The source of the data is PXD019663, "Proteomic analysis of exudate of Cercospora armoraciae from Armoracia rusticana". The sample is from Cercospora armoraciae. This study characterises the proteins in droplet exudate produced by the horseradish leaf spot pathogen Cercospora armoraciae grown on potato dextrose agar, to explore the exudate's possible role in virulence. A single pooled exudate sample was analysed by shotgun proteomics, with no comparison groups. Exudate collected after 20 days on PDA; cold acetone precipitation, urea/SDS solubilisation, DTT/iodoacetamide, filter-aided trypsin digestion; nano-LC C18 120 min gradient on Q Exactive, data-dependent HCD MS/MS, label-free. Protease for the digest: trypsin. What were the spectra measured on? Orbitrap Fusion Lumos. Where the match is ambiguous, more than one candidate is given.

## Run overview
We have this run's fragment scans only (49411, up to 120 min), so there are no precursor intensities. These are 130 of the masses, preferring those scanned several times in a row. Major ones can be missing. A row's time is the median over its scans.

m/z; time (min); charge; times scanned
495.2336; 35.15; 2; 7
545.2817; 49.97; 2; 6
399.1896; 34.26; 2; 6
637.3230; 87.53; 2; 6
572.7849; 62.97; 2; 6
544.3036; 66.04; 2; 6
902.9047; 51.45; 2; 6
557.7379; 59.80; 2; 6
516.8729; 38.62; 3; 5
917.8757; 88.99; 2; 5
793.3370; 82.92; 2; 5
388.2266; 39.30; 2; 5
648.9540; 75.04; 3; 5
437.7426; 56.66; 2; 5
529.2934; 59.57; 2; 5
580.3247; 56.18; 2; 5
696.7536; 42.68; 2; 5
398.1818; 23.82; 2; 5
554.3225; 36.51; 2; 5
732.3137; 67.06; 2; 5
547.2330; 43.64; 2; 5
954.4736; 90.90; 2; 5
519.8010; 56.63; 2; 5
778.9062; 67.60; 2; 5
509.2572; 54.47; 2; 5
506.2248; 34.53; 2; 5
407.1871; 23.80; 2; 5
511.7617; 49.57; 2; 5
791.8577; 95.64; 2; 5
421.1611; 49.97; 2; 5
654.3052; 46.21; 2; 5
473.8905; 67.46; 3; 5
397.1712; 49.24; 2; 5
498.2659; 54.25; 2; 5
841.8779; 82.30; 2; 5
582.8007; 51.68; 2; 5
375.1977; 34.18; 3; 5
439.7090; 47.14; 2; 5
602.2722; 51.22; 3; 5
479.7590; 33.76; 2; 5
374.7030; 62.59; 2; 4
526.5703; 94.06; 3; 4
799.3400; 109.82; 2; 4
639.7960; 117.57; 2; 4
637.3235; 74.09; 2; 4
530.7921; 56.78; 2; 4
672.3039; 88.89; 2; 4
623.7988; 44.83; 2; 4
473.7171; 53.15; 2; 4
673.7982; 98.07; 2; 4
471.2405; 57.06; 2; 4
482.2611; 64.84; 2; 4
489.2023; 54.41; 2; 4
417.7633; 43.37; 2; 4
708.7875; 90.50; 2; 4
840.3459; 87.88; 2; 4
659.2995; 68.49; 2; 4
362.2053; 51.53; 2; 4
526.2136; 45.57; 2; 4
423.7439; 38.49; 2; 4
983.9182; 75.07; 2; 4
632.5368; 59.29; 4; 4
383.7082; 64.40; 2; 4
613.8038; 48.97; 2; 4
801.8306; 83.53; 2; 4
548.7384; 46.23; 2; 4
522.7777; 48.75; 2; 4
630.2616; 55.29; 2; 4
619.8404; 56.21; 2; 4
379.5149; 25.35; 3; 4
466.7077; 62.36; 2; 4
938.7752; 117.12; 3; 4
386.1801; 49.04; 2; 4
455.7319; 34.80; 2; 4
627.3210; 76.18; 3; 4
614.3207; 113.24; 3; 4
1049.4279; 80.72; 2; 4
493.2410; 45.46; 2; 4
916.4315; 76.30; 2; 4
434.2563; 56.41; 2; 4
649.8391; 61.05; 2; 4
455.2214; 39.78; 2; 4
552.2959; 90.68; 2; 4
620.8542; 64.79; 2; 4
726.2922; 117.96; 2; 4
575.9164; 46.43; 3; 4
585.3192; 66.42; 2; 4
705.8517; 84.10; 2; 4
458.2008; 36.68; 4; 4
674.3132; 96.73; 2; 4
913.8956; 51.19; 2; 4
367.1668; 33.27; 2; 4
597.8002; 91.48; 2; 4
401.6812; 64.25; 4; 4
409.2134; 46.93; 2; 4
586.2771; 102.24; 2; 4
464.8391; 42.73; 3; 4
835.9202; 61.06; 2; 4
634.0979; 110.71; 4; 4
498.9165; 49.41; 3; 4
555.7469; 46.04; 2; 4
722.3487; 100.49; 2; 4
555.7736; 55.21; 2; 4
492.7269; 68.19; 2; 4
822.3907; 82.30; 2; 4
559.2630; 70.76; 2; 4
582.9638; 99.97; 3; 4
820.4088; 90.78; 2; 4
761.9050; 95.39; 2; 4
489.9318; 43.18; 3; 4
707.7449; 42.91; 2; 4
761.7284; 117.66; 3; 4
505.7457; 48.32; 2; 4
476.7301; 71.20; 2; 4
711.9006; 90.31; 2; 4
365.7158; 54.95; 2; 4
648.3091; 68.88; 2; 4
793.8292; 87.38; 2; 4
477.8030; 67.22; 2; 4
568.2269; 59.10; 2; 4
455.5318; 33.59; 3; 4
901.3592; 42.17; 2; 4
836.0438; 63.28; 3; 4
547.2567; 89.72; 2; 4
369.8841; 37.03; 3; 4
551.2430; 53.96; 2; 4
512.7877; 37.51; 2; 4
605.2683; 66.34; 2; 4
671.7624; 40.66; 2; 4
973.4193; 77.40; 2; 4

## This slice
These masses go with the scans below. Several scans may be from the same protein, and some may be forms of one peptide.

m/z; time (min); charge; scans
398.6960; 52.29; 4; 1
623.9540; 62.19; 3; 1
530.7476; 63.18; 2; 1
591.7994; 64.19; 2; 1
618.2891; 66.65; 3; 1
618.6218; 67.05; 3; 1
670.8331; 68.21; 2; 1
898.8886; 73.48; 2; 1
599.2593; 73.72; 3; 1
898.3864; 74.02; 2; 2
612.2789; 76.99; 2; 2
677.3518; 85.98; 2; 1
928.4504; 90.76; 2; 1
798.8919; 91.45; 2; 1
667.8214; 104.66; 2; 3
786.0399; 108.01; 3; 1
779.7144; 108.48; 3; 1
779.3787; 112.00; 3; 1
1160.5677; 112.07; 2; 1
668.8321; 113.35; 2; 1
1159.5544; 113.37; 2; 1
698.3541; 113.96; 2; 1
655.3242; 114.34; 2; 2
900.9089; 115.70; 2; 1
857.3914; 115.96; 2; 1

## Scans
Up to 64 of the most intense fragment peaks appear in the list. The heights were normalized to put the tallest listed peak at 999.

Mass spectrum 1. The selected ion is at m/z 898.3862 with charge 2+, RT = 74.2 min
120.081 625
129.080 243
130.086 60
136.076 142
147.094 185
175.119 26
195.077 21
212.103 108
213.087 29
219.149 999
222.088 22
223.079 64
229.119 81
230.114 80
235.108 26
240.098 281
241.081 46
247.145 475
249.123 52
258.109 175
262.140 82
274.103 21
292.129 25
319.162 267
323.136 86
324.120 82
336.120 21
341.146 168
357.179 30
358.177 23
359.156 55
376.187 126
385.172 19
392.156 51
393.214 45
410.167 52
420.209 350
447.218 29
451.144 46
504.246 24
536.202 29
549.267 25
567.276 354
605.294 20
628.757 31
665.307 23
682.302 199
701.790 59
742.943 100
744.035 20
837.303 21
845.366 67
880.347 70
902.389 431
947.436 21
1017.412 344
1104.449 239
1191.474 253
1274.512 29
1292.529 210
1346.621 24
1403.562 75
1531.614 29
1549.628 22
Peak annotations:
y2 +DK: 262.140
y3 +G: 319.162
y4 +T: 420.209
y5 +F: 567.276
y6 +D: 682.302
y7 +Y: 845.366
y8 +G: 902.389
y9 +N(+0.98): 1017.412
y10 +S: 1104.449
y11 +S: 1191.474
y12 +T: 1292.529
y14 +EQ: 1549.628
b2 +FV: 247.145
b3 +E: 376.187
b4 +Q: 504.246
b5 +T: 605.294
y1-NH3: 130.086
y5-H2O: 549.267
y12-H2O: 1274.512
y13-NH3: 1403.562
y13-H2O^2+: 701.790
y14-H2O: 1531.614
b3-H2O: 358.177
a2: 219.149
int QT-H2O: 212.103
int VE: 229.119
int QT: 230.114
int EQ-H2O: 240.098
int FT: 249.123
int EQ: 258.109
int TGD: 274.103
int N(+0.98)GY: 336.120
int EQT-H2O: 341.146
int VEQ: 357.179
int EQT: 359.156
int N(+0.98)GYD: 451.144
immonium F: 120.081
immonium Y: 136.076
Sequence: FVEQTSSN(+0.98)GYDFTGDK (prob. 99%)
From: F5/8 type C domain-containing protein (CKM354_000090500, A0A9P3CBS3, Cercospora kikuchii)

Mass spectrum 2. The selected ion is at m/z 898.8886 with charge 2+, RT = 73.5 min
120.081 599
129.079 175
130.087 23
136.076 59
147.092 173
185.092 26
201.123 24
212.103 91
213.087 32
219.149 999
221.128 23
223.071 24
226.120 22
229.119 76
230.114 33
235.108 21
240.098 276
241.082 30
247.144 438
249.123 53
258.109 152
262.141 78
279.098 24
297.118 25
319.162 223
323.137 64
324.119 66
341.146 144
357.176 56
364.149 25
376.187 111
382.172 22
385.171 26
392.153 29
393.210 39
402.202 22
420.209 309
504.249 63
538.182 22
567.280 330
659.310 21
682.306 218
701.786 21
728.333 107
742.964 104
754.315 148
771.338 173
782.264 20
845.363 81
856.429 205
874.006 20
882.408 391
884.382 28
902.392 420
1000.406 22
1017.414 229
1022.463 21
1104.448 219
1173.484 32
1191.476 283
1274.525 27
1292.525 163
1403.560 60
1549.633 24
Peak annotations:
y2 +DK: 262.141
y3 +G: 319.162
y4 +T: 420.209
y5 +F: 567.280
y6 +D: 682.306
y7 +Y: 845.363
y8 +G: 902.392
y9 +N(+0.98): 1017.414
y10 +S: 1104.448
y11 +S: 1191.476
y12 +T: 1292.525
y14 +EQ: 1549.633
b2 +FV: 247.144
b3 +E: 376.187
b4 +Q: 504.249
y1-NH3: 130.087
y4-H2O: 402.202
y8-H2O: 884.382
y11-H2O: 1173.484
y12-H2O: 1274.525
y13-NH3: 1403.560
y13-H2O^2+: 701.786
a2: 219.149
int VE-CO: 201.123
int QT-H2O: 212.103
int FT-CO: 221.128
int VE: 229.119
int QT: 230.114
int EQ-H2O: 240.098
int FT: 249.123
int EQ: 258.109
int YD: 279.098
int VEQ: 357.176
int DFT: 364.149
immonium F: 120.081
immonium Y: 136.076
Sequence: FVEQTSSN(+0.98)GYDFTGDK with an M+1 precursor (prob. 90%)
From: F5/8 type C domain-containing protein (CKM354_000090500, A0A9P3CBS3, Cercospora kikuchii)

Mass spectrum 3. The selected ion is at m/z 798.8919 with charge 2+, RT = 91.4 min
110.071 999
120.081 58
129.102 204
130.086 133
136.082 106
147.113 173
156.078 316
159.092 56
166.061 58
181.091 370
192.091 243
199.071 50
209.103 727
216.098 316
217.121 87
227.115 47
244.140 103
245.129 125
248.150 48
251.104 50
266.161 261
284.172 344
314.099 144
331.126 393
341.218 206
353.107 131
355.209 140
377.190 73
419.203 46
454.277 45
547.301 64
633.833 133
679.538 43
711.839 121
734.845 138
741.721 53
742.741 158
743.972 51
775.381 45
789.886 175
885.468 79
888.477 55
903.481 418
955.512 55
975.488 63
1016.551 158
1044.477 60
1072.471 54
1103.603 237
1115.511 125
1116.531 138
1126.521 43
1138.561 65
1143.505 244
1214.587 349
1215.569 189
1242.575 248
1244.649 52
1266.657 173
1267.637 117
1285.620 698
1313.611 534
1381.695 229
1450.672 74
Peak annotations: -
Sequence: no peptide assigned

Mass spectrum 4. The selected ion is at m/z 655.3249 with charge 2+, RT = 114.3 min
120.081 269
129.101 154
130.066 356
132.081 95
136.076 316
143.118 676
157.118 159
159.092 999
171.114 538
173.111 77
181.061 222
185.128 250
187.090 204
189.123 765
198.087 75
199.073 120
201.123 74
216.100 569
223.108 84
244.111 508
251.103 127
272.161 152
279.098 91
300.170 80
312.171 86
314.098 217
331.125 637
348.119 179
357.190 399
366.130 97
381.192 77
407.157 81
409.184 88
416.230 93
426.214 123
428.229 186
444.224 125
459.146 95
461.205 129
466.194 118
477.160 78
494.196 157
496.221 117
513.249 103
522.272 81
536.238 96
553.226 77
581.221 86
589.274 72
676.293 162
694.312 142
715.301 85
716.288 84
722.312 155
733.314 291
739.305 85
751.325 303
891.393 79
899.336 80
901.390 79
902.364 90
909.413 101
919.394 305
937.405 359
Peak annotations:
y2 +VA: 189.123
b2 +SQ: 216.100
b3 +D: 331.125
b5 +YS: 581.221
b6 +L: 694.312
b7 +G: 751.325
b8 +W: 937.405
y2-H2O: 171.114
b2-H2O: 198.087
b2-NH3: 199.073
b3-NH3: 314.098
b4-NH3: 477.160
b6-H2O: 676.293
b7-H2O: 733.314
b8-H2O: 919.394
a5: 553.226
a8: 909.413
int IA: 185.128
int SL: 201.123
int YS-CO: 223.108
int YS: 251.103
int DY: 279.098
int WI: 300.170
int DYS-H2O: 348.119
int LGW: 357.190
int DYS: 366.130
int QDY: 407.157
int GWIA: 428.229
int SLGW: 444.224
immonium Y: 136.076
immonium W: 159.092
Sequence: SQDYSLGWIAVA (prob. 99%)
From: F5/8 type C domain-containing protein (CKM354_000090500, A0A9P3CBS3, Cercospora kikuchii)

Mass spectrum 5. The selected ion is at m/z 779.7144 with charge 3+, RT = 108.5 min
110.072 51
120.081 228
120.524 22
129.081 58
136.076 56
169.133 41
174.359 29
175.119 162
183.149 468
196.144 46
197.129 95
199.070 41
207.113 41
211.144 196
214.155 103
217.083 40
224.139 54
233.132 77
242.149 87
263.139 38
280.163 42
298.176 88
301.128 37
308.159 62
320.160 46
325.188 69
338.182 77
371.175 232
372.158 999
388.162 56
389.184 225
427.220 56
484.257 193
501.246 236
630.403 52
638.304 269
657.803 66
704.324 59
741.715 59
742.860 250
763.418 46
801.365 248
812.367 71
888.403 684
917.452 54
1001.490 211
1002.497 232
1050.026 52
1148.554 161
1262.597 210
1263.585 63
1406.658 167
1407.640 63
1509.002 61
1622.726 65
Peak annotations:
y1 +R: 175.119
y2 +Y: 338.182
y3 +Y: 501.246
y4 +H: 638.304
y5 +Y: 801.365
y6 +S: 888.403
y7 +I: 1001.490
y8 +F: 1148.554
y10 +GG: 1262.597
y12 +GS: 1406.658
y14 +SE: 1622.726
b2 +QL: 242.149
b3 +M(+15.99): 389.184
b17^2+: 917.452
b2-H2O: 224.139
b3-CH4SO: 325.188
b3-H2O: 371.175
b3-NH3: 372.158
b4-H2O: 484.257
a2: 214.155
int LP-CO: 183.149
int SE-H2O: 199.070
int LP: 211.144
int SE: 217.083
int PIS-H2O: 280.163
int PIS: 298.176
int YH: 301.128
int SYH: 388.162
int PISE: 427.220
immonium H: 110.072
immonium F: 120.081
immonium Y: 136.076
y7 iso1: 1002.497
Sequence: QLM(+15.99)LPISEGSGGFISYHYYR with an M+3 precursor (prob. 99%)
From: F5/8 type C domain-containing protein (CKM354_000090500, A0A9P3CBS3, Cercospora kikuchii)

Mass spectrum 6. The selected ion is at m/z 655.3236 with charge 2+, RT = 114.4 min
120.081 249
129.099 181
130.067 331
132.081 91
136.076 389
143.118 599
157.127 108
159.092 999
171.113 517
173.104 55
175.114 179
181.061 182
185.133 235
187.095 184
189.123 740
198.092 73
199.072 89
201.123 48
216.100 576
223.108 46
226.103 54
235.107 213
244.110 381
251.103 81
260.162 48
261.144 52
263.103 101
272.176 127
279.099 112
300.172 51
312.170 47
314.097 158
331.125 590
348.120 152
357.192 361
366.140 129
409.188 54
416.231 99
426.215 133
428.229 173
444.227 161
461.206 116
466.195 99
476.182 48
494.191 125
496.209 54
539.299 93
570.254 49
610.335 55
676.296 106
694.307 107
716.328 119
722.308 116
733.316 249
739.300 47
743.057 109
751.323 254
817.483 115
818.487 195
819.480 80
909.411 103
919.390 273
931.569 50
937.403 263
The same precursor as scan 4 and at about the same time. Shared peaks include that scan's b2, b3, b6, b7, b8 and y2.
Peak annotations:
y2 +VA: 189.123
y3 +A: 260.162
b2 +SQ: 216.100
b3 +D: 331.125
b4 +Y: 494.191
b6 +SL: 694.307
b7 +G: 751.323
b8 +W: 937.403
y2-H2O: 171.113
b2-NH3: 199.072
b3-NH3: 314.097
b4-H2O: 476.182
b6-H2O: 676.296
b7-H2O: 733.316
b8-H2O: 919.390
a4: 466.195
a8: 909.411
int SL: 201.123
int YS-CO: 223.108
int GW: 244.110
int YS: 251.103
int WI-CO: 272.176
int DY: 279.099
int WI: 300.172
int LGW: 357.192
int GWIA: 428.229
int SLGW: 444.227
immonium Y: 136.076
immonium W: 159.092
Sequence: SQDYSLGWIAVA (prob. 99%)
From: F5/8 type C domain-containing protein (CKM354_000090500, A0A9P3CBS3, Cercospora kikuchii)

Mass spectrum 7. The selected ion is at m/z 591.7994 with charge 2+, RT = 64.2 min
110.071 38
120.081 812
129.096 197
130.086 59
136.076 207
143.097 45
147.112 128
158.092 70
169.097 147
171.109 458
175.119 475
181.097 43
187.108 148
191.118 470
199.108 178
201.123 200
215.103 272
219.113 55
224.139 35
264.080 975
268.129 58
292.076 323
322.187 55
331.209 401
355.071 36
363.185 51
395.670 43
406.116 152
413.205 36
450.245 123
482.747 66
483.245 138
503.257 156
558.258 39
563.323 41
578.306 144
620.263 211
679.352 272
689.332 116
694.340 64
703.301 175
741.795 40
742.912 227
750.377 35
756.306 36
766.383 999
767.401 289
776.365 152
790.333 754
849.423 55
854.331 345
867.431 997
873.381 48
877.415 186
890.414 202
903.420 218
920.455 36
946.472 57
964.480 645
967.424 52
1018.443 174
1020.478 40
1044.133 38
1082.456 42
Peak annotations:
y1 +R: 175.119
y2 +F: 322.187
y3 +Q: 450.245
y4 +Q: 578.306
y5 +T: 679.352
y6 +S: 766.383
y7 +T: 867.431
y8 +P: 964.480
y8^2+: 482.747
b2 +AF: 219.113
y1-NH3: 158.092
y7-H2O: 849.423
y8-H2O: 946.472
a2: 191.118
immonium F: 120.081
Sequence: AFPTSTQQFR (prob. 99%)
From: F5/8 type C domain-containing protein (CKM354_000090500, A0A9P3CBS3, Cercospora kikuchii)

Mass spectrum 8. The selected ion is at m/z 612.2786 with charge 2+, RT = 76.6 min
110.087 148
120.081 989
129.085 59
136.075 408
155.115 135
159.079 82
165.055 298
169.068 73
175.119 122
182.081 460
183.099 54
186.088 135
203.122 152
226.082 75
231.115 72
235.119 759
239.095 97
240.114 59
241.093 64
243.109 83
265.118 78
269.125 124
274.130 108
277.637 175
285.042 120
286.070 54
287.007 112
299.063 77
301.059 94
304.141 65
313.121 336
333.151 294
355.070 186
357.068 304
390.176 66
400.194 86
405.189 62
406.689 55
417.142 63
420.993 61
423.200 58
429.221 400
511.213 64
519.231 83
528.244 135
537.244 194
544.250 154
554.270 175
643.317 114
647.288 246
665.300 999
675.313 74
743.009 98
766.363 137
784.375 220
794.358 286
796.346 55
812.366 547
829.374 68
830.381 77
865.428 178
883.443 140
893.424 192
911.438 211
Peak annotations:
y1 +Y: 182.081
y2 +M: 313.121
b2 +HP: 235.119
b4 +ST: 423.200
b5 +N: 537.244
b5^2+: 269.125
b6 +Q: 665.300
b6^2+: 333.151
b7 +F: 812.366
b7^2+: 406.689
b8 +V: 911.438
b3-H2O: 304.141
b4-H2O: 405.189
b5-H2O: 519.231
b6-H2O: 647.288
b7-H2O: 794.358
b8-H2O: 893.424
a7: 784.375
a8: 883.443
int VM-CO: 203.122
int VM: 231.115
int NQ: 243.109
int NQF: 390.176
int PSTNQ: 528.244
int PSTNQF: 675.313
immonium F: 120.081
immonium Y: 136.075
Sequence: HPSTNQFVMY (prob. 99%)
From: F5/8 type C domain-containing protein (CKM354_000090500, A0A9P3CBS3, Cercospora kikuchii)

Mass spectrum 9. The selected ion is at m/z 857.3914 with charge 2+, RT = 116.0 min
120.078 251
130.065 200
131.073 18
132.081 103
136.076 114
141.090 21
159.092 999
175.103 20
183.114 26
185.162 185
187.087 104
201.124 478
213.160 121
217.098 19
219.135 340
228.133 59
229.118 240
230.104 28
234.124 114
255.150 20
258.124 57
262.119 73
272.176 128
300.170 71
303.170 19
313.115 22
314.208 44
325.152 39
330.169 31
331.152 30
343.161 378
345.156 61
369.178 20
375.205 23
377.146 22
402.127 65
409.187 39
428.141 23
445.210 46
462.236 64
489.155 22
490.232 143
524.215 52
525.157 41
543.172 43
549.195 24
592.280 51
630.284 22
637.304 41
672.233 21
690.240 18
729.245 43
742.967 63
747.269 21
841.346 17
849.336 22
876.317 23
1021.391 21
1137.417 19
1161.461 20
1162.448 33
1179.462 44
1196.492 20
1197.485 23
Peak annotations:
y2 +VT: 219.135
b2 +DL: 229.118
b3 +N: 343.161
b4 +F: 490.232
b5 +F: 637.304
b11: 1196.492
y3-H2O: 314.208
b3-H2O: 325.152
b7-NH3: 849.336
b9-NH3: 1021.391
b11-NH3: 1179.462
a2: 201.124
a4: 462.236
int IV: 213.160
int LN: 228.133
int NF-CO: 234.124
int AW: 258.124
int NF: 262.119
int WI-CO: 272.176
int WI: 300.170
int SAW: 345.156
int LNF: 375.205
int FND: 377.146
int NDGD: 402.127
int NFF: 409.187
int FFND: 524.215
immonium W: 159.092
Sequence: DLNFFNDGDSAWIVT (prob. 85%)
From: F5/8 type C domain-containing protein (CKM354_000090500, A0A9P3CBS3, Cercospora kikuchii)

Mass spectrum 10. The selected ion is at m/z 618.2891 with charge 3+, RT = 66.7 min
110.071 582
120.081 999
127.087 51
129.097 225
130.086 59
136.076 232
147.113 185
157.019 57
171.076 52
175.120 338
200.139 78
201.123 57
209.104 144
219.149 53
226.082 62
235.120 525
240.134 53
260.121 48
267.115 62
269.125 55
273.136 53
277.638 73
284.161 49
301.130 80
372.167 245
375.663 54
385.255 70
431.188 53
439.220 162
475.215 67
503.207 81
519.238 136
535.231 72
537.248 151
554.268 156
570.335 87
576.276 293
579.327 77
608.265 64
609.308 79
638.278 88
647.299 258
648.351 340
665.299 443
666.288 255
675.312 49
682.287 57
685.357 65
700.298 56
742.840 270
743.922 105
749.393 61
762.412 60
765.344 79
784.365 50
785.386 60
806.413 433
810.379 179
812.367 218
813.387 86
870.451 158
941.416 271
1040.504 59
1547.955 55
Peak annotations:
y1 +K: 147.113
y3 +YE: 439.220
y4 +H: 576.276
y6 +YA: 810.379
y7 +M: 941.416
b2 +HP: 235.120
b5 +STN: 537.248
b5^2+: 269.125
b6 +Q: 665.299
b7 +F: 812.367
y1-NH3: 130.086
b5-H2O: 519.238
b5-H2O^2+: 260.121
b6-H2O: 647.299
int AH: 209.104
int HY-CO: 273.136
int HY: 301.130
int YAH: 372.167
int STNQ: 431.188
int MYAH: 503.207
int YAHY: 535.231
int PSTNQF: 675.312
immonium H: 110.071
immonium F: 120.081
immonium Y: 136.076
Sequence: HPSTNQFVMYAHYEK with an M+1 precursor (prob. 99%)
From: F5/8 type C domain-containing protein (CKM354_000090500, A0A9P3CBS3, Cercospora kikuchii)

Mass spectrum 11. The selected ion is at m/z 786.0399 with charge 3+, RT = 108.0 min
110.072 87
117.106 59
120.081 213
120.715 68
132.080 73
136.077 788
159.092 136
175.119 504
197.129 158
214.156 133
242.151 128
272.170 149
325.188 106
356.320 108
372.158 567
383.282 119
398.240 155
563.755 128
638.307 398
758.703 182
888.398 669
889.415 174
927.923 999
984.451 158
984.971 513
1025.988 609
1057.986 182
Peak annotations:
y1 +R: 175.119
y4 +HYY: 638.307
y6 +SY: 888.398
y16^2+: 927.923
y17^2+ +L: 984.451
y18^2+ +M(+15.99): 1057.986
b2 +QL: 242.151
y18-CH4SO^2+: 1025.988
b3-CH4SO: 325.188
b3-NH3: 372.158
a2: 214.156
immonium H: 110.072
immonium F: 120.081
immonium Y: 136.077
Sequence: QLM(+15.99)LPISEGSGGFISYHYYR with a sodium ion in place of a proton (+21.982 Da); the site is not settled (prob. 40%)
From: F5/8 type C domain-containing protein (CKM354_000090500, A0A9P3CBS3, Cercospora kikuchii), if the peptide is right

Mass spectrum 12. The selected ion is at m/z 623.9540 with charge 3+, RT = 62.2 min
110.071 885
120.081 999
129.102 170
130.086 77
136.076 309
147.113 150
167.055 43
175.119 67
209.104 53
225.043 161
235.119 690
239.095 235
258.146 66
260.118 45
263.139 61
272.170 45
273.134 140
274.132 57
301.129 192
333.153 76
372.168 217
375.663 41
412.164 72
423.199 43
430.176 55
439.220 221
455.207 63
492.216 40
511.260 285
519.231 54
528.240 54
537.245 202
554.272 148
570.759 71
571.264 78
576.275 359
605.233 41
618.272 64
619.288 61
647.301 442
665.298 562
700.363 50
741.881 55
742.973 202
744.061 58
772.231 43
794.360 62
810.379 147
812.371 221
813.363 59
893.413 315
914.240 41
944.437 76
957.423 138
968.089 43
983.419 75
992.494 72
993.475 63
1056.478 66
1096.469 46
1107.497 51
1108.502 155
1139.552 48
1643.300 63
Peak annotations:
y1 +K: 147.113
y3 +YE: 439.220
y4 +H: 576.275
y6 +YA: 810.379
y7 +M(+15.99): 957.423
y8 +V: 1056.478
b2 +HP: 235.119
b4 +ST: 423.199
b5 +N: 537.245
b6 +Q: 665.298
b6^2+: 333.153
b7 +F: 812.371
y1-H2O: 129.102
y1-NH3: 130.086
y2-H2O: 258.146
y9-CH4SO: 1139.552
b5-H2O: 519.231
b5-H2O^2+: 260.118
b7-H2O: 794.360
b8-H2O: 893.413
int AH: 209.104
int HY-CO: 273.134
int HY: 301.129
int YAH: 372.168
int PSTNQ: 528.240
immonium H: 110.071
immonium F: 120.081
immonium Y: 136.076
Sequence: HPSTNQFVM(+15.99)YAHYEK with an M+2 precursor (prob. 99%)
From: F5/8 type C domain-containing protein (CKM354_000090500, A0A9P3CBS3, Cercospora kikuchii)

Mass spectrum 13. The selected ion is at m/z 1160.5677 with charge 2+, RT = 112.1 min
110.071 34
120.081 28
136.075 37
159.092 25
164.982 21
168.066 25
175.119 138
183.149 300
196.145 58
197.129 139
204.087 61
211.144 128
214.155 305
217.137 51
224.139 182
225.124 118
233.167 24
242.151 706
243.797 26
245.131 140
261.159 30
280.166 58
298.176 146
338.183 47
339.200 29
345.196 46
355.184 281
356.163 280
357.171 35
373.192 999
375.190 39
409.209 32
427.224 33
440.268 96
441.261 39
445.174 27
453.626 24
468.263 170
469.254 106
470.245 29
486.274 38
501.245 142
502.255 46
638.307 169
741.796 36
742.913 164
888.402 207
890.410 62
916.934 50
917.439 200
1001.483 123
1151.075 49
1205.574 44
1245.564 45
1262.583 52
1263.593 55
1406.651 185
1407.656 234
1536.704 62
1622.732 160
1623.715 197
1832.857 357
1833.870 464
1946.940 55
Peak annotations:
y1 +R: 175.119
y2 +Y: 338.183
y3 +Y: 501.245
y4 +H: 638.307
y6 +SY: 888.402
y7 +I: 1001.483
y9 +GF: 1205.574
y10 +G: 1262.583
y12 +GS: 1406.651
y14 +SE: 1622.732
y16 +PI: 1832.857
y16^2+: 916.934
b2 +QL: 242.151
b3 +M: 373.192
b4 +L: 486.274
y10-NH3: 1245.564
b2-H2O: 224.139
b2-NH3: 225.124
b3-H2O: 355.184
b3-NH3: 356.163
b4-H2O: 468.263
b4-NH3: 469.254
a2: 214.155
a3: 345.196
int LP-CO: 183.149
int LP: 211.144
int LM-CO: 217.137
int FI-CO: 233.167
int LM: 245.131
int FI: 261.159
int PIS-H2O: 280.166
int PIS: 298.176
immonium H: 110.071
immonium F: 120.081
immonium Y: 136.075
y16^2+ iso1: 917.439
y10 iso1: 1263.593
y12 iso1: 1407.656
y16 iso1: 1833.870
Sequence: QLMLPISEGSGGFISYHYYR with an M+2 precursor (prob. 99%)
From: F5/8 type C domain-containing protein (CKM354_000090500, A0A9P3CBS3, Cercospora kikuchii)

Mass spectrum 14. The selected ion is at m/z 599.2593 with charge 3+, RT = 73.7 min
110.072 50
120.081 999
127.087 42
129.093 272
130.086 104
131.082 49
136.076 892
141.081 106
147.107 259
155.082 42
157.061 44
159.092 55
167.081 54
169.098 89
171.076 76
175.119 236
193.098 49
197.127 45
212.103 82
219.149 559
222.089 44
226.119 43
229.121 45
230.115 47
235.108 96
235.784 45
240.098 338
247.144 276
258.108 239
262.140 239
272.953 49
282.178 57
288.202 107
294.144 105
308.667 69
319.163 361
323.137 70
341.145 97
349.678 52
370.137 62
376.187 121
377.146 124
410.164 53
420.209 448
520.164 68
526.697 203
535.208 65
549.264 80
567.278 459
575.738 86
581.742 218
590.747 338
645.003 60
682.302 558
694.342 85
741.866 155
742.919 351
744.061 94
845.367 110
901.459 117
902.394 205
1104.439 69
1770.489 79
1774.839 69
Same neutral mass as scan 1, in a different charge state and at about the same time. The peaks in common include that scan's y2, y3, y4, y5, y6, y7, y8 and y10.
Peak annotations:
y2 +DK: 262.140
y3 +G: 319.163
y4 +T: 420.209
y5 +F: 567.278
y6 +D: 682.302
y7 +Y: 845.367
y8 +G: 902.394
y10 +SN(+0.98): 1104.439
b2 +FV: 247.144
b3 +E: 376.187
y1-NH3: 130.086
y5-H2O: 549.264
a2: 219.149
int QT-H2O: 212.103
int QT: 230.115
int EQ-H2O: 240.098
int EQ: 258.108
immonium F: 120.081
immonium Y: 136.076
Sequence: FVEQTSSN(+0.98)GYDFTGDK (prob. 90%)
From: F5/8 type C domain-containing protein (CKM354_000090500, A0A9P3CBS3, Cercospora kikuchii)

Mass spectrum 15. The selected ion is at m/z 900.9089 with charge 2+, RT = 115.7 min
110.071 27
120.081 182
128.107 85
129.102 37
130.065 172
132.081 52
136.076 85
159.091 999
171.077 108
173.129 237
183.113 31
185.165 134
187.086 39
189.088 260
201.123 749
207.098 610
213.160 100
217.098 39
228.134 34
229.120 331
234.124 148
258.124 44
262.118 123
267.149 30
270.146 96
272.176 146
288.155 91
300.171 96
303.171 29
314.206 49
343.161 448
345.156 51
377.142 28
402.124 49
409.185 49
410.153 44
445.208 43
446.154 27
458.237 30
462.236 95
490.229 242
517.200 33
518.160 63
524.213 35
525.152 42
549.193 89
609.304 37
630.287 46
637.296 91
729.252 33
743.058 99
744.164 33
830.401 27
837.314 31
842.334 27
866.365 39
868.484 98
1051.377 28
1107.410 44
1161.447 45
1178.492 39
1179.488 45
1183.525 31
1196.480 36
Compared with scan 9, the neutral mass is about 87.04 Da heavier. Recurring here: that scan's b2, b3, b4, b5 and b11.
Peak annotations:
y2 +TS: 207.098
b2 +DL: 229.120
b3 +N: 343.161
b4 +F: 490.229
b5 +F: 637.296
b7 +ND: 866.365
b11: 1196.480
y2-H2O: 189.088
y3-H2O: 288.155
a2: 201.123
a4: 462.236
a5: 609.304
int IV-CO: 185.165
int IV: 213.160
int LN: 228.134
int NF-CO: 234.124
int AW: 258.124
int NF: 262.118
int WI-CO: 272.176
int WI: 300.171
int IVT: 314.206
int SAW: 345.156
int NDGD: 402.124
int NFF: 409.185
int SAWI: 458.237
int FFND: 524.213
immonium F: 120.081
immonium W: 159.091
Sequence: DLNFFNDGDSAWIVTS (prob. 80%)
From: F5/8 type C domain-containing protein (CKM354_000090500, A0A9P3CBS3, Cercospora kikuchii), if the peptide is right

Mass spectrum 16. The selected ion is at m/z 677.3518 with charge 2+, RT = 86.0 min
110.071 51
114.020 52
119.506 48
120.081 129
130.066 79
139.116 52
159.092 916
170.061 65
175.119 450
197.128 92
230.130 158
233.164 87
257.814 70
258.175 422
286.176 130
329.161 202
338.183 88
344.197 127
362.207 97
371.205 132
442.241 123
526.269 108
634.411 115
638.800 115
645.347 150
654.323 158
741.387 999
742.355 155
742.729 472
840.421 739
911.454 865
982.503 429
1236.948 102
Peak annotations:
y1 +R: 175.119
y2 +Y: 338.183
y4 +ST: 526.269
y6 +GA: 654.323
y8 +VS: 840.421
y9 +A: 911.454
y10 +A: 982.503
b3 +LAW: 371.205
b4 +A: 442.241
int AWA: 329.161
immonium W: 159.092
Sequence: LAWAAVSGASTYR with an M+1 precursor (prob. 99%)
From: F5/8 type C domain-containing protein (CKM354_000090500, A0A9P3CBS3, Cercospora kikuchii)

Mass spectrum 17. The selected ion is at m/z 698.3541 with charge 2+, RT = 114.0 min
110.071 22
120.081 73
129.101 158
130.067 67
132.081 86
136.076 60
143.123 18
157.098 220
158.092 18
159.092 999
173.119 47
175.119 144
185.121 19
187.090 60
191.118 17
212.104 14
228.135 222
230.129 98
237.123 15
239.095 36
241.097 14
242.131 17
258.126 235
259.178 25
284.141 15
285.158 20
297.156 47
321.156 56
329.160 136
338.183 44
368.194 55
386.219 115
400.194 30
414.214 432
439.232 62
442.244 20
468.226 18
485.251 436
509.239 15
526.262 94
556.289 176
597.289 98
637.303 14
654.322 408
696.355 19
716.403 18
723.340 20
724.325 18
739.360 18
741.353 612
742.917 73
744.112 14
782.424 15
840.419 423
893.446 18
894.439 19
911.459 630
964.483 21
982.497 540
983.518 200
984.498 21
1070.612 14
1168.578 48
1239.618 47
Peak annotations:
y1 +R: 175.119
y2 +Y: 338.183
y3 +T: 439.232
y4 +S: 526.262
y6 +GA: 654.322
y7 +S: 741.353
y8 +V: 840.419
y9 +A: 911.459
y10 +A: 982.497
y11 +W: 1168.578
y12 +A: 1239.618
b1 +(+43.01)-L: 157.098
b2 +A: 228.135
b3 +W: 414.214
b4 +A: 485.251
b5 +A: 556.289
y1-NH3: 158.092
y2-NH3: 321.156
y4-NH3: 509.239
y7-H2O: 723.340
y7-NH3: 724.325
y9-H2O: 893.446
y9-NH3: 894.439
y10-H2O: 964.483
a1: 129.101
a3: 386.219
int AW-CO: 230.129
int AW: 258.126
int AWA: 329.160
immonium Y: 136.076
immonium W: 159.092
Sequence: (+43.01)-LAWAAVSGASTYR (prob. 90%)
From: F5/8 type C domain-containing protein (CKM354_000090500, A0A9P3CBS3, Cercospora kikuchii)

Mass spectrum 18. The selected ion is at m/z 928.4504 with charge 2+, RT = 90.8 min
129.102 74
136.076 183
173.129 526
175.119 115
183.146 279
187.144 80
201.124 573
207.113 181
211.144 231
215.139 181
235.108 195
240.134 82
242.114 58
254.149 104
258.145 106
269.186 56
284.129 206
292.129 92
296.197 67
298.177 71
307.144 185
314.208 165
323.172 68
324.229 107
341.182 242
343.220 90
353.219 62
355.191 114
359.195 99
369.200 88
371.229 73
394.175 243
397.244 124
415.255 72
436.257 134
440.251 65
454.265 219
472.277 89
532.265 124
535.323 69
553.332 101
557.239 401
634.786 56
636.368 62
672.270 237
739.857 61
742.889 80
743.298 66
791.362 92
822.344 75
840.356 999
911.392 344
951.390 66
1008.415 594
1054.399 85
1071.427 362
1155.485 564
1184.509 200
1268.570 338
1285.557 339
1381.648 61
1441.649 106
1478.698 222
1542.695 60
Peak annotations:
y2 +C(+57.02)K: 307.144
y3 +S: 394.175
y4 +Y: 557.239
y5 +N(+0.98): 672.270
y6 +A: 743.298
y7 +P: 840.356
y8 +A: 911.392
y9 +C(+57.02): 1071.427
y10 +L: 1184.509
y11 +T: 1285.557
y13 +GV: 1441.649
y14 +T: 1542.695
b2 +TV: 201.124
b3 +L: 314.208
b4 +T: 415.255
b5 +G: 472.277
y1-H2O: 129.102
y7-H2O: 822.344
y9-NH3: 1054.399
b3-H2O: 296.197
b4-H2O: 397.244
b5-H2O: 454.265
b6-H2O: 553.332
a2: 173.129
int LT-CO: 187.144
int LT: 215.139
int APA: 240.134
int TGV: 258.145
int TGVT: 359.195
int VLTG: 371.229
immonium Y: 136.076
Sequence: TVLTGVTLC(+57.02)APAN(+0.98)YSC(+57.02)K (prob. 99%)
From: F5/8 type C domain-containing protein (CKM354_000090500, A0A9P3CBS3, Cercospora kikuchii)

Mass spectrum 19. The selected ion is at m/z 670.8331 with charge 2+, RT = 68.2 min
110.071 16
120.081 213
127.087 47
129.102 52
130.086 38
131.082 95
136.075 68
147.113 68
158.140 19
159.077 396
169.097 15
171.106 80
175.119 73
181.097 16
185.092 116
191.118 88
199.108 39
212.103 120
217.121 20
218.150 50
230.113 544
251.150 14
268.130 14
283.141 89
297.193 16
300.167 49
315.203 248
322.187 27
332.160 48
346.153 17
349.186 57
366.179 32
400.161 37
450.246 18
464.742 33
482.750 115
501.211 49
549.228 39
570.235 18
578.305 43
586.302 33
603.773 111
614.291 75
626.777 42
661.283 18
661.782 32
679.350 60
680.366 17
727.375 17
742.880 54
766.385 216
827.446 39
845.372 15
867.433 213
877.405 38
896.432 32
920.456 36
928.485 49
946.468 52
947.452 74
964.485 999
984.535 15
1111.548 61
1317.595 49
Compared with scan 7, this peptide measures about 158.07 Da heavier. The peaks in common include scan 7's y2, y3, y4, y5, y6, y7, y8 and y8^2+.
Peak annotations:
y1 +R: 175.119
y2 +F: 322.187
y3 +Q: 450.246
y4 +Q: 578.305
y5 +T: 679.350
y6 +S: 766.385
y7 +T: 867.433
y8 +P: 964.485
y8^2+: 482.750
y9 +F: 1111.548
b2 +SA: 159.077
b3 +A: 230.113
y8-H2O: 946.468
y8-NH3: 947.452
b3-H2O: 212.103
a2: 131.082
int PT-H2O: 181.097
int PT: 199.108
immonium F: 120.081
Sequence: SAAFPTSTQQFR (prob. 99%)
From: F5/8 type C domain-containing protein (CKM354_000090500, A0A9P3CBS3, Cercospora kikuchii)

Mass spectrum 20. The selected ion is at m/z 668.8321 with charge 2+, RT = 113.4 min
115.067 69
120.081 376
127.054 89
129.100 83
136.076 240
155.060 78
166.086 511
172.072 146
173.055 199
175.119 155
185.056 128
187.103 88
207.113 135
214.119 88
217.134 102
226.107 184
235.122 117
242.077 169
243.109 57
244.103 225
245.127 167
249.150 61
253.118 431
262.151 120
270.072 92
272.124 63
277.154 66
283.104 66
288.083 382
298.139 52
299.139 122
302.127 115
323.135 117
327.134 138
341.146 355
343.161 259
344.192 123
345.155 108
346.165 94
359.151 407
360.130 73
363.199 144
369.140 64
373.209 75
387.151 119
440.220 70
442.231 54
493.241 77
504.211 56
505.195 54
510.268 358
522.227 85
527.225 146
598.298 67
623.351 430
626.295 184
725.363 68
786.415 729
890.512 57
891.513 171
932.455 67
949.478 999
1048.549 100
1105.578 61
Peak annotations:
y1 +R: 175.119
y2 +S: 262.151
y3 +T: 363.199
y4 +F: 510.268
y5 +L: 623.351
y6 +Y: 786.415
y7 +Y: 949.478
y8 +V: 1048.549
y9 +G: 1105.578
y2-NH3: 245.127
y4-NH3: 493.241
y7-NH3: 932.455
b3-NH3: 270.072
b4-NH3: 369.140
int N(+0.98)GV: 272.124
int YYL: 440.220
immonium F: 120.081
immonium Y: 136.076
Sequence: NN(+0.98)GVYYLFTSR with an M+2 precursor (prob. 85%)
From: F5/8 type C domain-containing protein (CKM354_000090500, A0A9P3CBS3, Cercospora kikuchii)

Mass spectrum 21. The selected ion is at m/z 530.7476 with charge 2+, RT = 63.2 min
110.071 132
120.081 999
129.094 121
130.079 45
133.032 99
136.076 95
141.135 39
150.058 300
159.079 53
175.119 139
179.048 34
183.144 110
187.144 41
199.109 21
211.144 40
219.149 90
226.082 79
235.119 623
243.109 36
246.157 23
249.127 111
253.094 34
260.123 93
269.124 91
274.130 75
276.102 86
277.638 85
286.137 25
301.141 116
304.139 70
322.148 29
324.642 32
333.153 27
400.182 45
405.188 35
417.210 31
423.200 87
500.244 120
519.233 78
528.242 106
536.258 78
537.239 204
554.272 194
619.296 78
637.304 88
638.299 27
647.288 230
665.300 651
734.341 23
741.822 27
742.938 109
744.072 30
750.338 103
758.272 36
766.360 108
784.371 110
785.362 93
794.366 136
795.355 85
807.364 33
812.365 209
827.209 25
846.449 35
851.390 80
Compared with scan 8, the neutral mass is about 163.06 Da lighter. Shared peaks include that scan's b2, b4, b5, b5^2+, b6, b6^2+ and b7. Moved by the same mass: that scan's y2 to 150.058 (y1 here).
Peak annotations:
y1 +M: 150.058
y2 +V: 249.127
y5 +NQF: 638.299
b2 +HP: 235.119
b3 +S: 322.148
b4 +T: 423.200
b5 +N: 537.239
b5^2+: 269.124
b6 +Q: 665.300
b6^2+: 333.153
b7 +F: 812.365
b3-H2O: 304.139
b4-H2O: 405.188
b5-H2O: 519.233
b5-H2O^2+: 260.123
b6-H2O: 647.288
b6-NH3^2+: 324.642
b7-H2O: 794.366
a6: 637.304
a7: 784.371
int NQ: 243.109
int PSTN: 400.182
int PSTNQ: 528.242
immonium H: 110.071
immonium F: 120.081
Sequence: HPSTNQFVM (prob. 99%)
From: F5/8 type C domain-containing protein (CKM354_000090500, A0A9P3CBS3, Cercospora kikuchii)

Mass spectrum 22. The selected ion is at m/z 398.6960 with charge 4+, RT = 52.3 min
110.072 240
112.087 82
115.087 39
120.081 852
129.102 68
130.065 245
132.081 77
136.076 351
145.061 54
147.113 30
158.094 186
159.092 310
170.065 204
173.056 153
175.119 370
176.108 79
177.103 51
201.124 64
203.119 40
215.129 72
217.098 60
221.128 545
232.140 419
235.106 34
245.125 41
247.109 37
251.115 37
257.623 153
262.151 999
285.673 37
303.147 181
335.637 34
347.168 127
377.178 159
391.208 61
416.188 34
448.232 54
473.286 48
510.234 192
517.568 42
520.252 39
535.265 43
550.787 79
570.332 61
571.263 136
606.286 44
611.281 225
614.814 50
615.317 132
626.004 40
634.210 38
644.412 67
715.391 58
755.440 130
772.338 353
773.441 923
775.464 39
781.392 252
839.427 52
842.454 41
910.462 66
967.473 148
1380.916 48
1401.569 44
Peak annotations:
y1 +R: 175.119
y2 +S: 262.151
y3 +D: 377.178
y4^2+ +H: 257.623
y5 +G: 571.263
y7 +PL: 781.392
y9^2+ +YR: 550.787
y11^2+ +GA: 614.814
y1-NH3: 158.094
y2-NH3: 245.125
a2: 221.128
int DG-CO: 145.061
int DG: 173.056
int AY: 235.106
int AYR: 391.208
int GAYR: 448.232
int PLGHD: 520.252
immonium H: 110.072
immonium R-NH3: 112.087
immonium F: 120.081
immonium Y: 136.076
Sequence: TFDGAYRPLGHDSR (prob. 99%)
From: F5/8 type C domain-containing protein (CKM354_000090500, A0A9P3CBS3, Cercospora kikuchii)

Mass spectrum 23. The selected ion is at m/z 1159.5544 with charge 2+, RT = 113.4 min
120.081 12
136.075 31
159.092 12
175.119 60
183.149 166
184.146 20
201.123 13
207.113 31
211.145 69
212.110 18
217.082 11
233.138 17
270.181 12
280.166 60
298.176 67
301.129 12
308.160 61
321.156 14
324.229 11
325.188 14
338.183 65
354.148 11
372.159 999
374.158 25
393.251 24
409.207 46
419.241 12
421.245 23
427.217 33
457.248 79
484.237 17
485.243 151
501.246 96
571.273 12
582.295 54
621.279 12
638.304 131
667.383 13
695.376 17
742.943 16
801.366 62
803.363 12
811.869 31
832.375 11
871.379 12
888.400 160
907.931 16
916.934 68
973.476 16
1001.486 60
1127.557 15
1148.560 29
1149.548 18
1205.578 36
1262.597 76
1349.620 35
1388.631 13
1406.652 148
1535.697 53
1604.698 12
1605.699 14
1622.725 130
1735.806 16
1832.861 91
Peak annotations:
y1 +R: 175.119
y2 +Y: 338.183
y3 +Y: 501.246
y4 +H: 638.304
y5 +Y: 801.366
y6 +S: 888.400
y7 +I: 1001.486
y8 +F: 1148.560
y9 +G: 1205.578
y10 +G: 1262.597
y11 +S: 1349.620
y12 +G: 1406.652
y13 +E: 1535.697
y14 +S: 1622.725
y14^2+: 811.869
y15 +I: 1735.806
y16 +P: 1832.861
y16^2+: 916.934
y17^2+ +L: 973.476
y2-NH3: 321.156
y4-NH3: 621.279
y6-NH3: 871.379
y12-H2O: 1388.631
y14-NH3: 1605.699
y16-H2O^2+: 907.931
int LP-CO: 183.149
int IS: 201.123
int LP: 211.145
int SE: 217.082
int PIS-H2O: 280.166
int PIS: 298.176
int YH: 301.129
int LPI: 324.229
int PISE: 427.217
int PISEG: 484.237
int PISEGS: 571.273
immonium F: 120.081
immonium Y: 136.075
Sequence: QLMLPISEGSGGFISYHYYR (prob. 90%)
From: F5/8 type C domain-containing protein (CKM354_000090500, A0A9P3CBS3, Cercospora kikuchii)

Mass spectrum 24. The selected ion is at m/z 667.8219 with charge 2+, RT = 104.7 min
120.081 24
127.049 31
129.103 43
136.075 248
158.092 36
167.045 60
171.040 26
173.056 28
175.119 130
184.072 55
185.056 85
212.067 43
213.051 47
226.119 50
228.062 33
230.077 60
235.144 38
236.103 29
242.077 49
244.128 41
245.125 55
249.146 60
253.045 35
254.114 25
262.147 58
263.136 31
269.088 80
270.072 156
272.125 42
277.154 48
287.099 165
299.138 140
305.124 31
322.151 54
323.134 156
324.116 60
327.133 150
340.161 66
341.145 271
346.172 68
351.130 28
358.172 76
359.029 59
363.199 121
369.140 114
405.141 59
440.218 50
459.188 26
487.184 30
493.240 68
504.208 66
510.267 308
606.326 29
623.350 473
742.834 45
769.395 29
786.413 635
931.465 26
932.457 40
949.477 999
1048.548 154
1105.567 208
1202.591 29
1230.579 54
Peak annotations:
y1 +R: 175.119
y3 +TS: 363.199
y4 +F: 510.267
y5 +L: 623.350
y6 +Y: 786.413
y7 +Y: 949.477
y8 +V: 1048.548
y9 +G: 1105.567
b2 +NN(+0.98): 230.077
b3 +G: 287.099
y1-NH3: 158.092
y2-NH3: 245.125
y3-NH3: 346.172
y4-NH3: 493.240
y5-NH3: 606.326
y6-NH3: 769.395
y7-H2O: 931.465
y7-NH3: 932.457
y10-H2O: 1202.591
b2-H2O: 212.067
b2-NH3: 213.051
b3-H2O: 269.088
b3-NH3: 270.072
b4-NH3: 369.140
int N(+0.98)G: 173.056
int N(+0.98)GV: 272.125
int YL: 277.154
int YY-CO: 299.138
int YY: 327.133
int YYL: 440.218
immonium F: 120.081
immonium Y: 136.075
Sequence: NN(+0.98)GVYYLFTSR (prob. 90%); alternatively N(+0.98)NGVYYLFTSR (prob. 10%)
From: F5/8 type C domain-containing protein (CKM354_000090500, A0A9P3CBS3, Cercospora kikuchii)

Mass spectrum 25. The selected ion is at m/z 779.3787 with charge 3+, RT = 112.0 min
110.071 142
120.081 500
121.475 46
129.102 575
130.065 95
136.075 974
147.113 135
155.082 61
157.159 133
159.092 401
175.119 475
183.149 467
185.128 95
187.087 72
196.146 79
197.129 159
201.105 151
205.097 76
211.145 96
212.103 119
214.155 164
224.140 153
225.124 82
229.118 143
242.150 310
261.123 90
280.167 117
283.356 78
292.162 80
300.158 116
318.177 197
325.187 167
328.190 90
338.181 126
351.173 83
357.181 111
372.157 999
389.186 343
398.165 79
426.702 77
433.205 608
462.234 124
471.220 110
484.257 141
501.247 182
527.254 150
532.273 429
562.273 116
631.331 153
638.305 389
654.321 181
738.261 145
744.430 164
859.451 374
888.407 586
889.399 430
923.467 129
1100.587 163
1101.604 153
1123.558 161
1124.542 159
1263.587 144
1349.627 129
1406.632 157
Peak annotations:
y1 +R: 175.119
y2 +Y: 338.181
y3 +Y: 501.247
y4 +H: 638.305
y6 +SY: 888.407
y11: 1349.627
b2 +QL: 242.150
b3 +M(+15.99): 389.186
b2-H2O: 224.140
b2-NH3: 225.124
b3-CH4SO: 325.187
b3-NH3: 372.157
b4-H2O: 484.257
a2: 214.155
int LP-CO: 183.149
int GF: 205.097
int LP: 211.145
immonium H: 110.071
immonium F: 120.081
immonium Y: 136.075
Sequence: QLM(+15.99)LPISEGSGGFISYHYYR with an M+2 precursor (prob. 90%)
From: F5/8 type C domain-containing protein (CKM354_000090500, A0A9P3CBS3, Cercospora kikuchii)

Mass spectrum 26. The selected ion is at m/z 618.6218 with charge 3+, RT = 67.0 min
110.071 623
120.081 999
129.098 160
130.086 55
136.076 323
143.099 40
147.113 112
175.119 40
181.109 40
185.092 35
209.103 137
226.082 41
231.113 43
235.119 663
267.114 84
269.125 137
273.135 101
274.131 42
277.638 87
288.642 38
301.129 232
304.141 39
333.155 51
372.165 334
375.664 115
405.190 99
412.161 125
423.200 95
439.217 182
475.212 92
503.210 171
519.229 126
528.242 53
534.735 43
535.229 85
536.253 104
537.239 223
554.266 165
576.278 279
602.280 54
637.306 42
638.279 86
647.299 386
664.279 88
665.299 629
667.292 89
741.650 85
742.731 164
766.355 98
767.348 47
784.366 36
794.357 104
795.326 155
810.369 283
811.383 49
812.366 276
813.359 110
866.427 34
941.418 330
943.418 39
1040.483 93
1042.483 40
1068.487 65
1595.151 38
Peak annotations:
y1 +K: 147.113
y3 +YE: 439.217
y4 +H: 576.278
y4^2+: 288.642
y6 +YA: 810.369
y7 +M: 941.418
y8 +V: 1040.483
b2 +HP: 235.119
b4 +ST: 423.200
b5 +N: 537.239
b5^2+: 269.125
b6 +Q: 665.299
b6^2+: 333.155
b7 +F: 812.366
b9 +VM: 1042.483
y1-NH3: 130.086
b3-H2O: 304.141
b4-H2O: 405.190
b5-H2O: 519.229
b7-H2O: 794.357
a6: 637.306
int AH-CO: 181.109
int PS: 185.092
int AH: 209.103
int HY-CO: 273.135
int HY: 301.129
int YAH: 372.165
int MYAH: 503.210
int PSTNQ: 528.242
int YAHY: 535.229
immonium H: 110.071
immonium F: 120.081
immonium Y: 136.076
Sequence: HPSTNQFVMYAHYEK with an M+2 precursor (prob. 99%)
From: F5/8 type C domain-containing protein (CKM354_000090500, A0A9P3CBS3, Cercospora kikuchii)

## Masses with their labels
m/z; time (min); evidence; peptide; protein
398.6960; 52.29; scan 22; TFDGAYRPLGHDSR; F5/8 type C domain-containing protein (A0A9P3CBS3)
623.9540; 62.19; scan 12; HPSTNQFVM(+15.99)YAHYEK with an M+2 precursor; F5/8 type C domain-containing protein (A0A9P3CBS3)
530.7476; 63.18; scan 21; HPSTNQFVM; F5/8 type C domain-containing protein (A0A9P3CBS3)
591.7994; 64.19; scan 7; AFPTSTQQFR; F5/8 type C domain-containing protein (A0A9P3CBS3)
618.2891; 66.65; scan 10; HPSTNQFVMYAHYEK with an M+1 precursor; F5/8 type C domain-containing protein (A0A9P3CBS3)
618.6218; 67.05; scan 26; HPSTNQFVMYAHYEK with an M+2 precursor; F5/8 type C domain-containing protein (A0A9P3CBS3)
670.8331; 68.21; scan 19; SAAFPTSTQQFR; F5/8 type C domain-containing protein (A0A9P3CBS3)
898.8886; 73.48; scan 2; FVEQTSSN(+0.98)GYDFTGDK with an M+1 precursor; F5/8 type C domain-containing protein (A0A9P3CBS3)
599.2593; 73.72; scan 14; FVEQTSSN(+0.98)GYDFTGDK; F5/8 type C domain-containing protein (A0A9P3CBS3)
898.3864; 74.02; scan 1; FVEQTSSN(+0.98)GYDFTGDK; F5/8 type C domain-containing protein (A0A9P3CBS3)
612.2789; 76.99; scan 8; HPSTNQFVMY; F5/8 type C domain-containing protein (A0A9P3CBS3)
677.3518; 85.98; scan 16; LAWAAVSGASTYR with an M+1 precursor; F5/8 type C domain-containing protein (A0A9P3CBS3)
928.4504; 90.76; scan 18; TVLTGVTLC(+57.02)APAN(+0.98)YSC(+57.02)K; F5/8 type C domain-containing protein (A0A9P3CBS3)
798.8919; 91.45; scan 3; no label; -
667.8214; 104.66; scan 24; NN(+0.98)GVYYLFTSR (site uncertain); F5/8 type C domain-containing protein (A0A9P3CBS3)
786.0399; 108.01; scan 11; QLM(+15.99)LPISEGSGGFISYHYYR with a sodium ion in place of a proton (+21.982 Da); the site is not settled (only a guess); F5/8 type C domain-containing protein (A0A9P3CBS3), if the peptide is right
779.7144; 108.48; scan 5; QLM(+15.99)LPISEGSGGFISYHYYR with an M+3 precursor; F5/8 type C domain-containing protein (A0A9P3CBS3)
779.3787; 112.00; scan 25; QLM(+15.99)LPISEGSGGFISYHYYR with an M+2 precursor; F5/8 type C domain-containing protein (A0A9P3CBS3)
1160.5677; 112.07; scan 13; QLMLPISEGSGGFISYHYYR with an M+2 precursor; F5/8 type C domain-containing protein (A0A9P3CBS3)
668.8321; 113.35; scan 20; NN(+0.98)GVYYLFTSR with an M+2 precursor; F5/8 type C domain-containing protein (A0A9P3CBS3)
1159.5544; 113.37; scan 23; QLMLPISEGSGGFISYHYYR; F5/8 type C domain-containing protein (A0A9P3CBS3)
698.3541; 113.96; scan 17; (+43.01)-LAWAAVSGASTYR; F5/8 type C domain-containing protein (A0A9P3CBS3)
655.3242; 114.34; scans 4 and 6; SQDYSLGWIAVA; F5/8 type C domain-containing protein (A0A9P3CBS3)
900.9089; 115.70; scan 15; DLNFFNDGDSAWIVTS (uncertain); F5/8 type C domain-containing protein (A0A9P3CBS3), if the peptide is right
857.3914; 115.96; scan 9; DLNFFNDGDSAWIVT; F5/8 type C domain-containing protein (A0A9P3CBS3)

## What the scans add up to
- Scans 1, 2, 4, 5, 6, 7, 8, 9, 10, 12, 13, 14, 16, 17, 18, 19, 20, 21, 22, 23, 24, 25 and 26: 13 peptides of F5/8 type C domain-containing protein (CKM354_000090500, A0A9P3CBS3, Cercospora kikuchii). These scans cover residues 41-53, 154-186, 195-221, 231-259, 300-310, 378-397 and 515-526 of its 558 residues. Scans 11 and 15 may belong here too.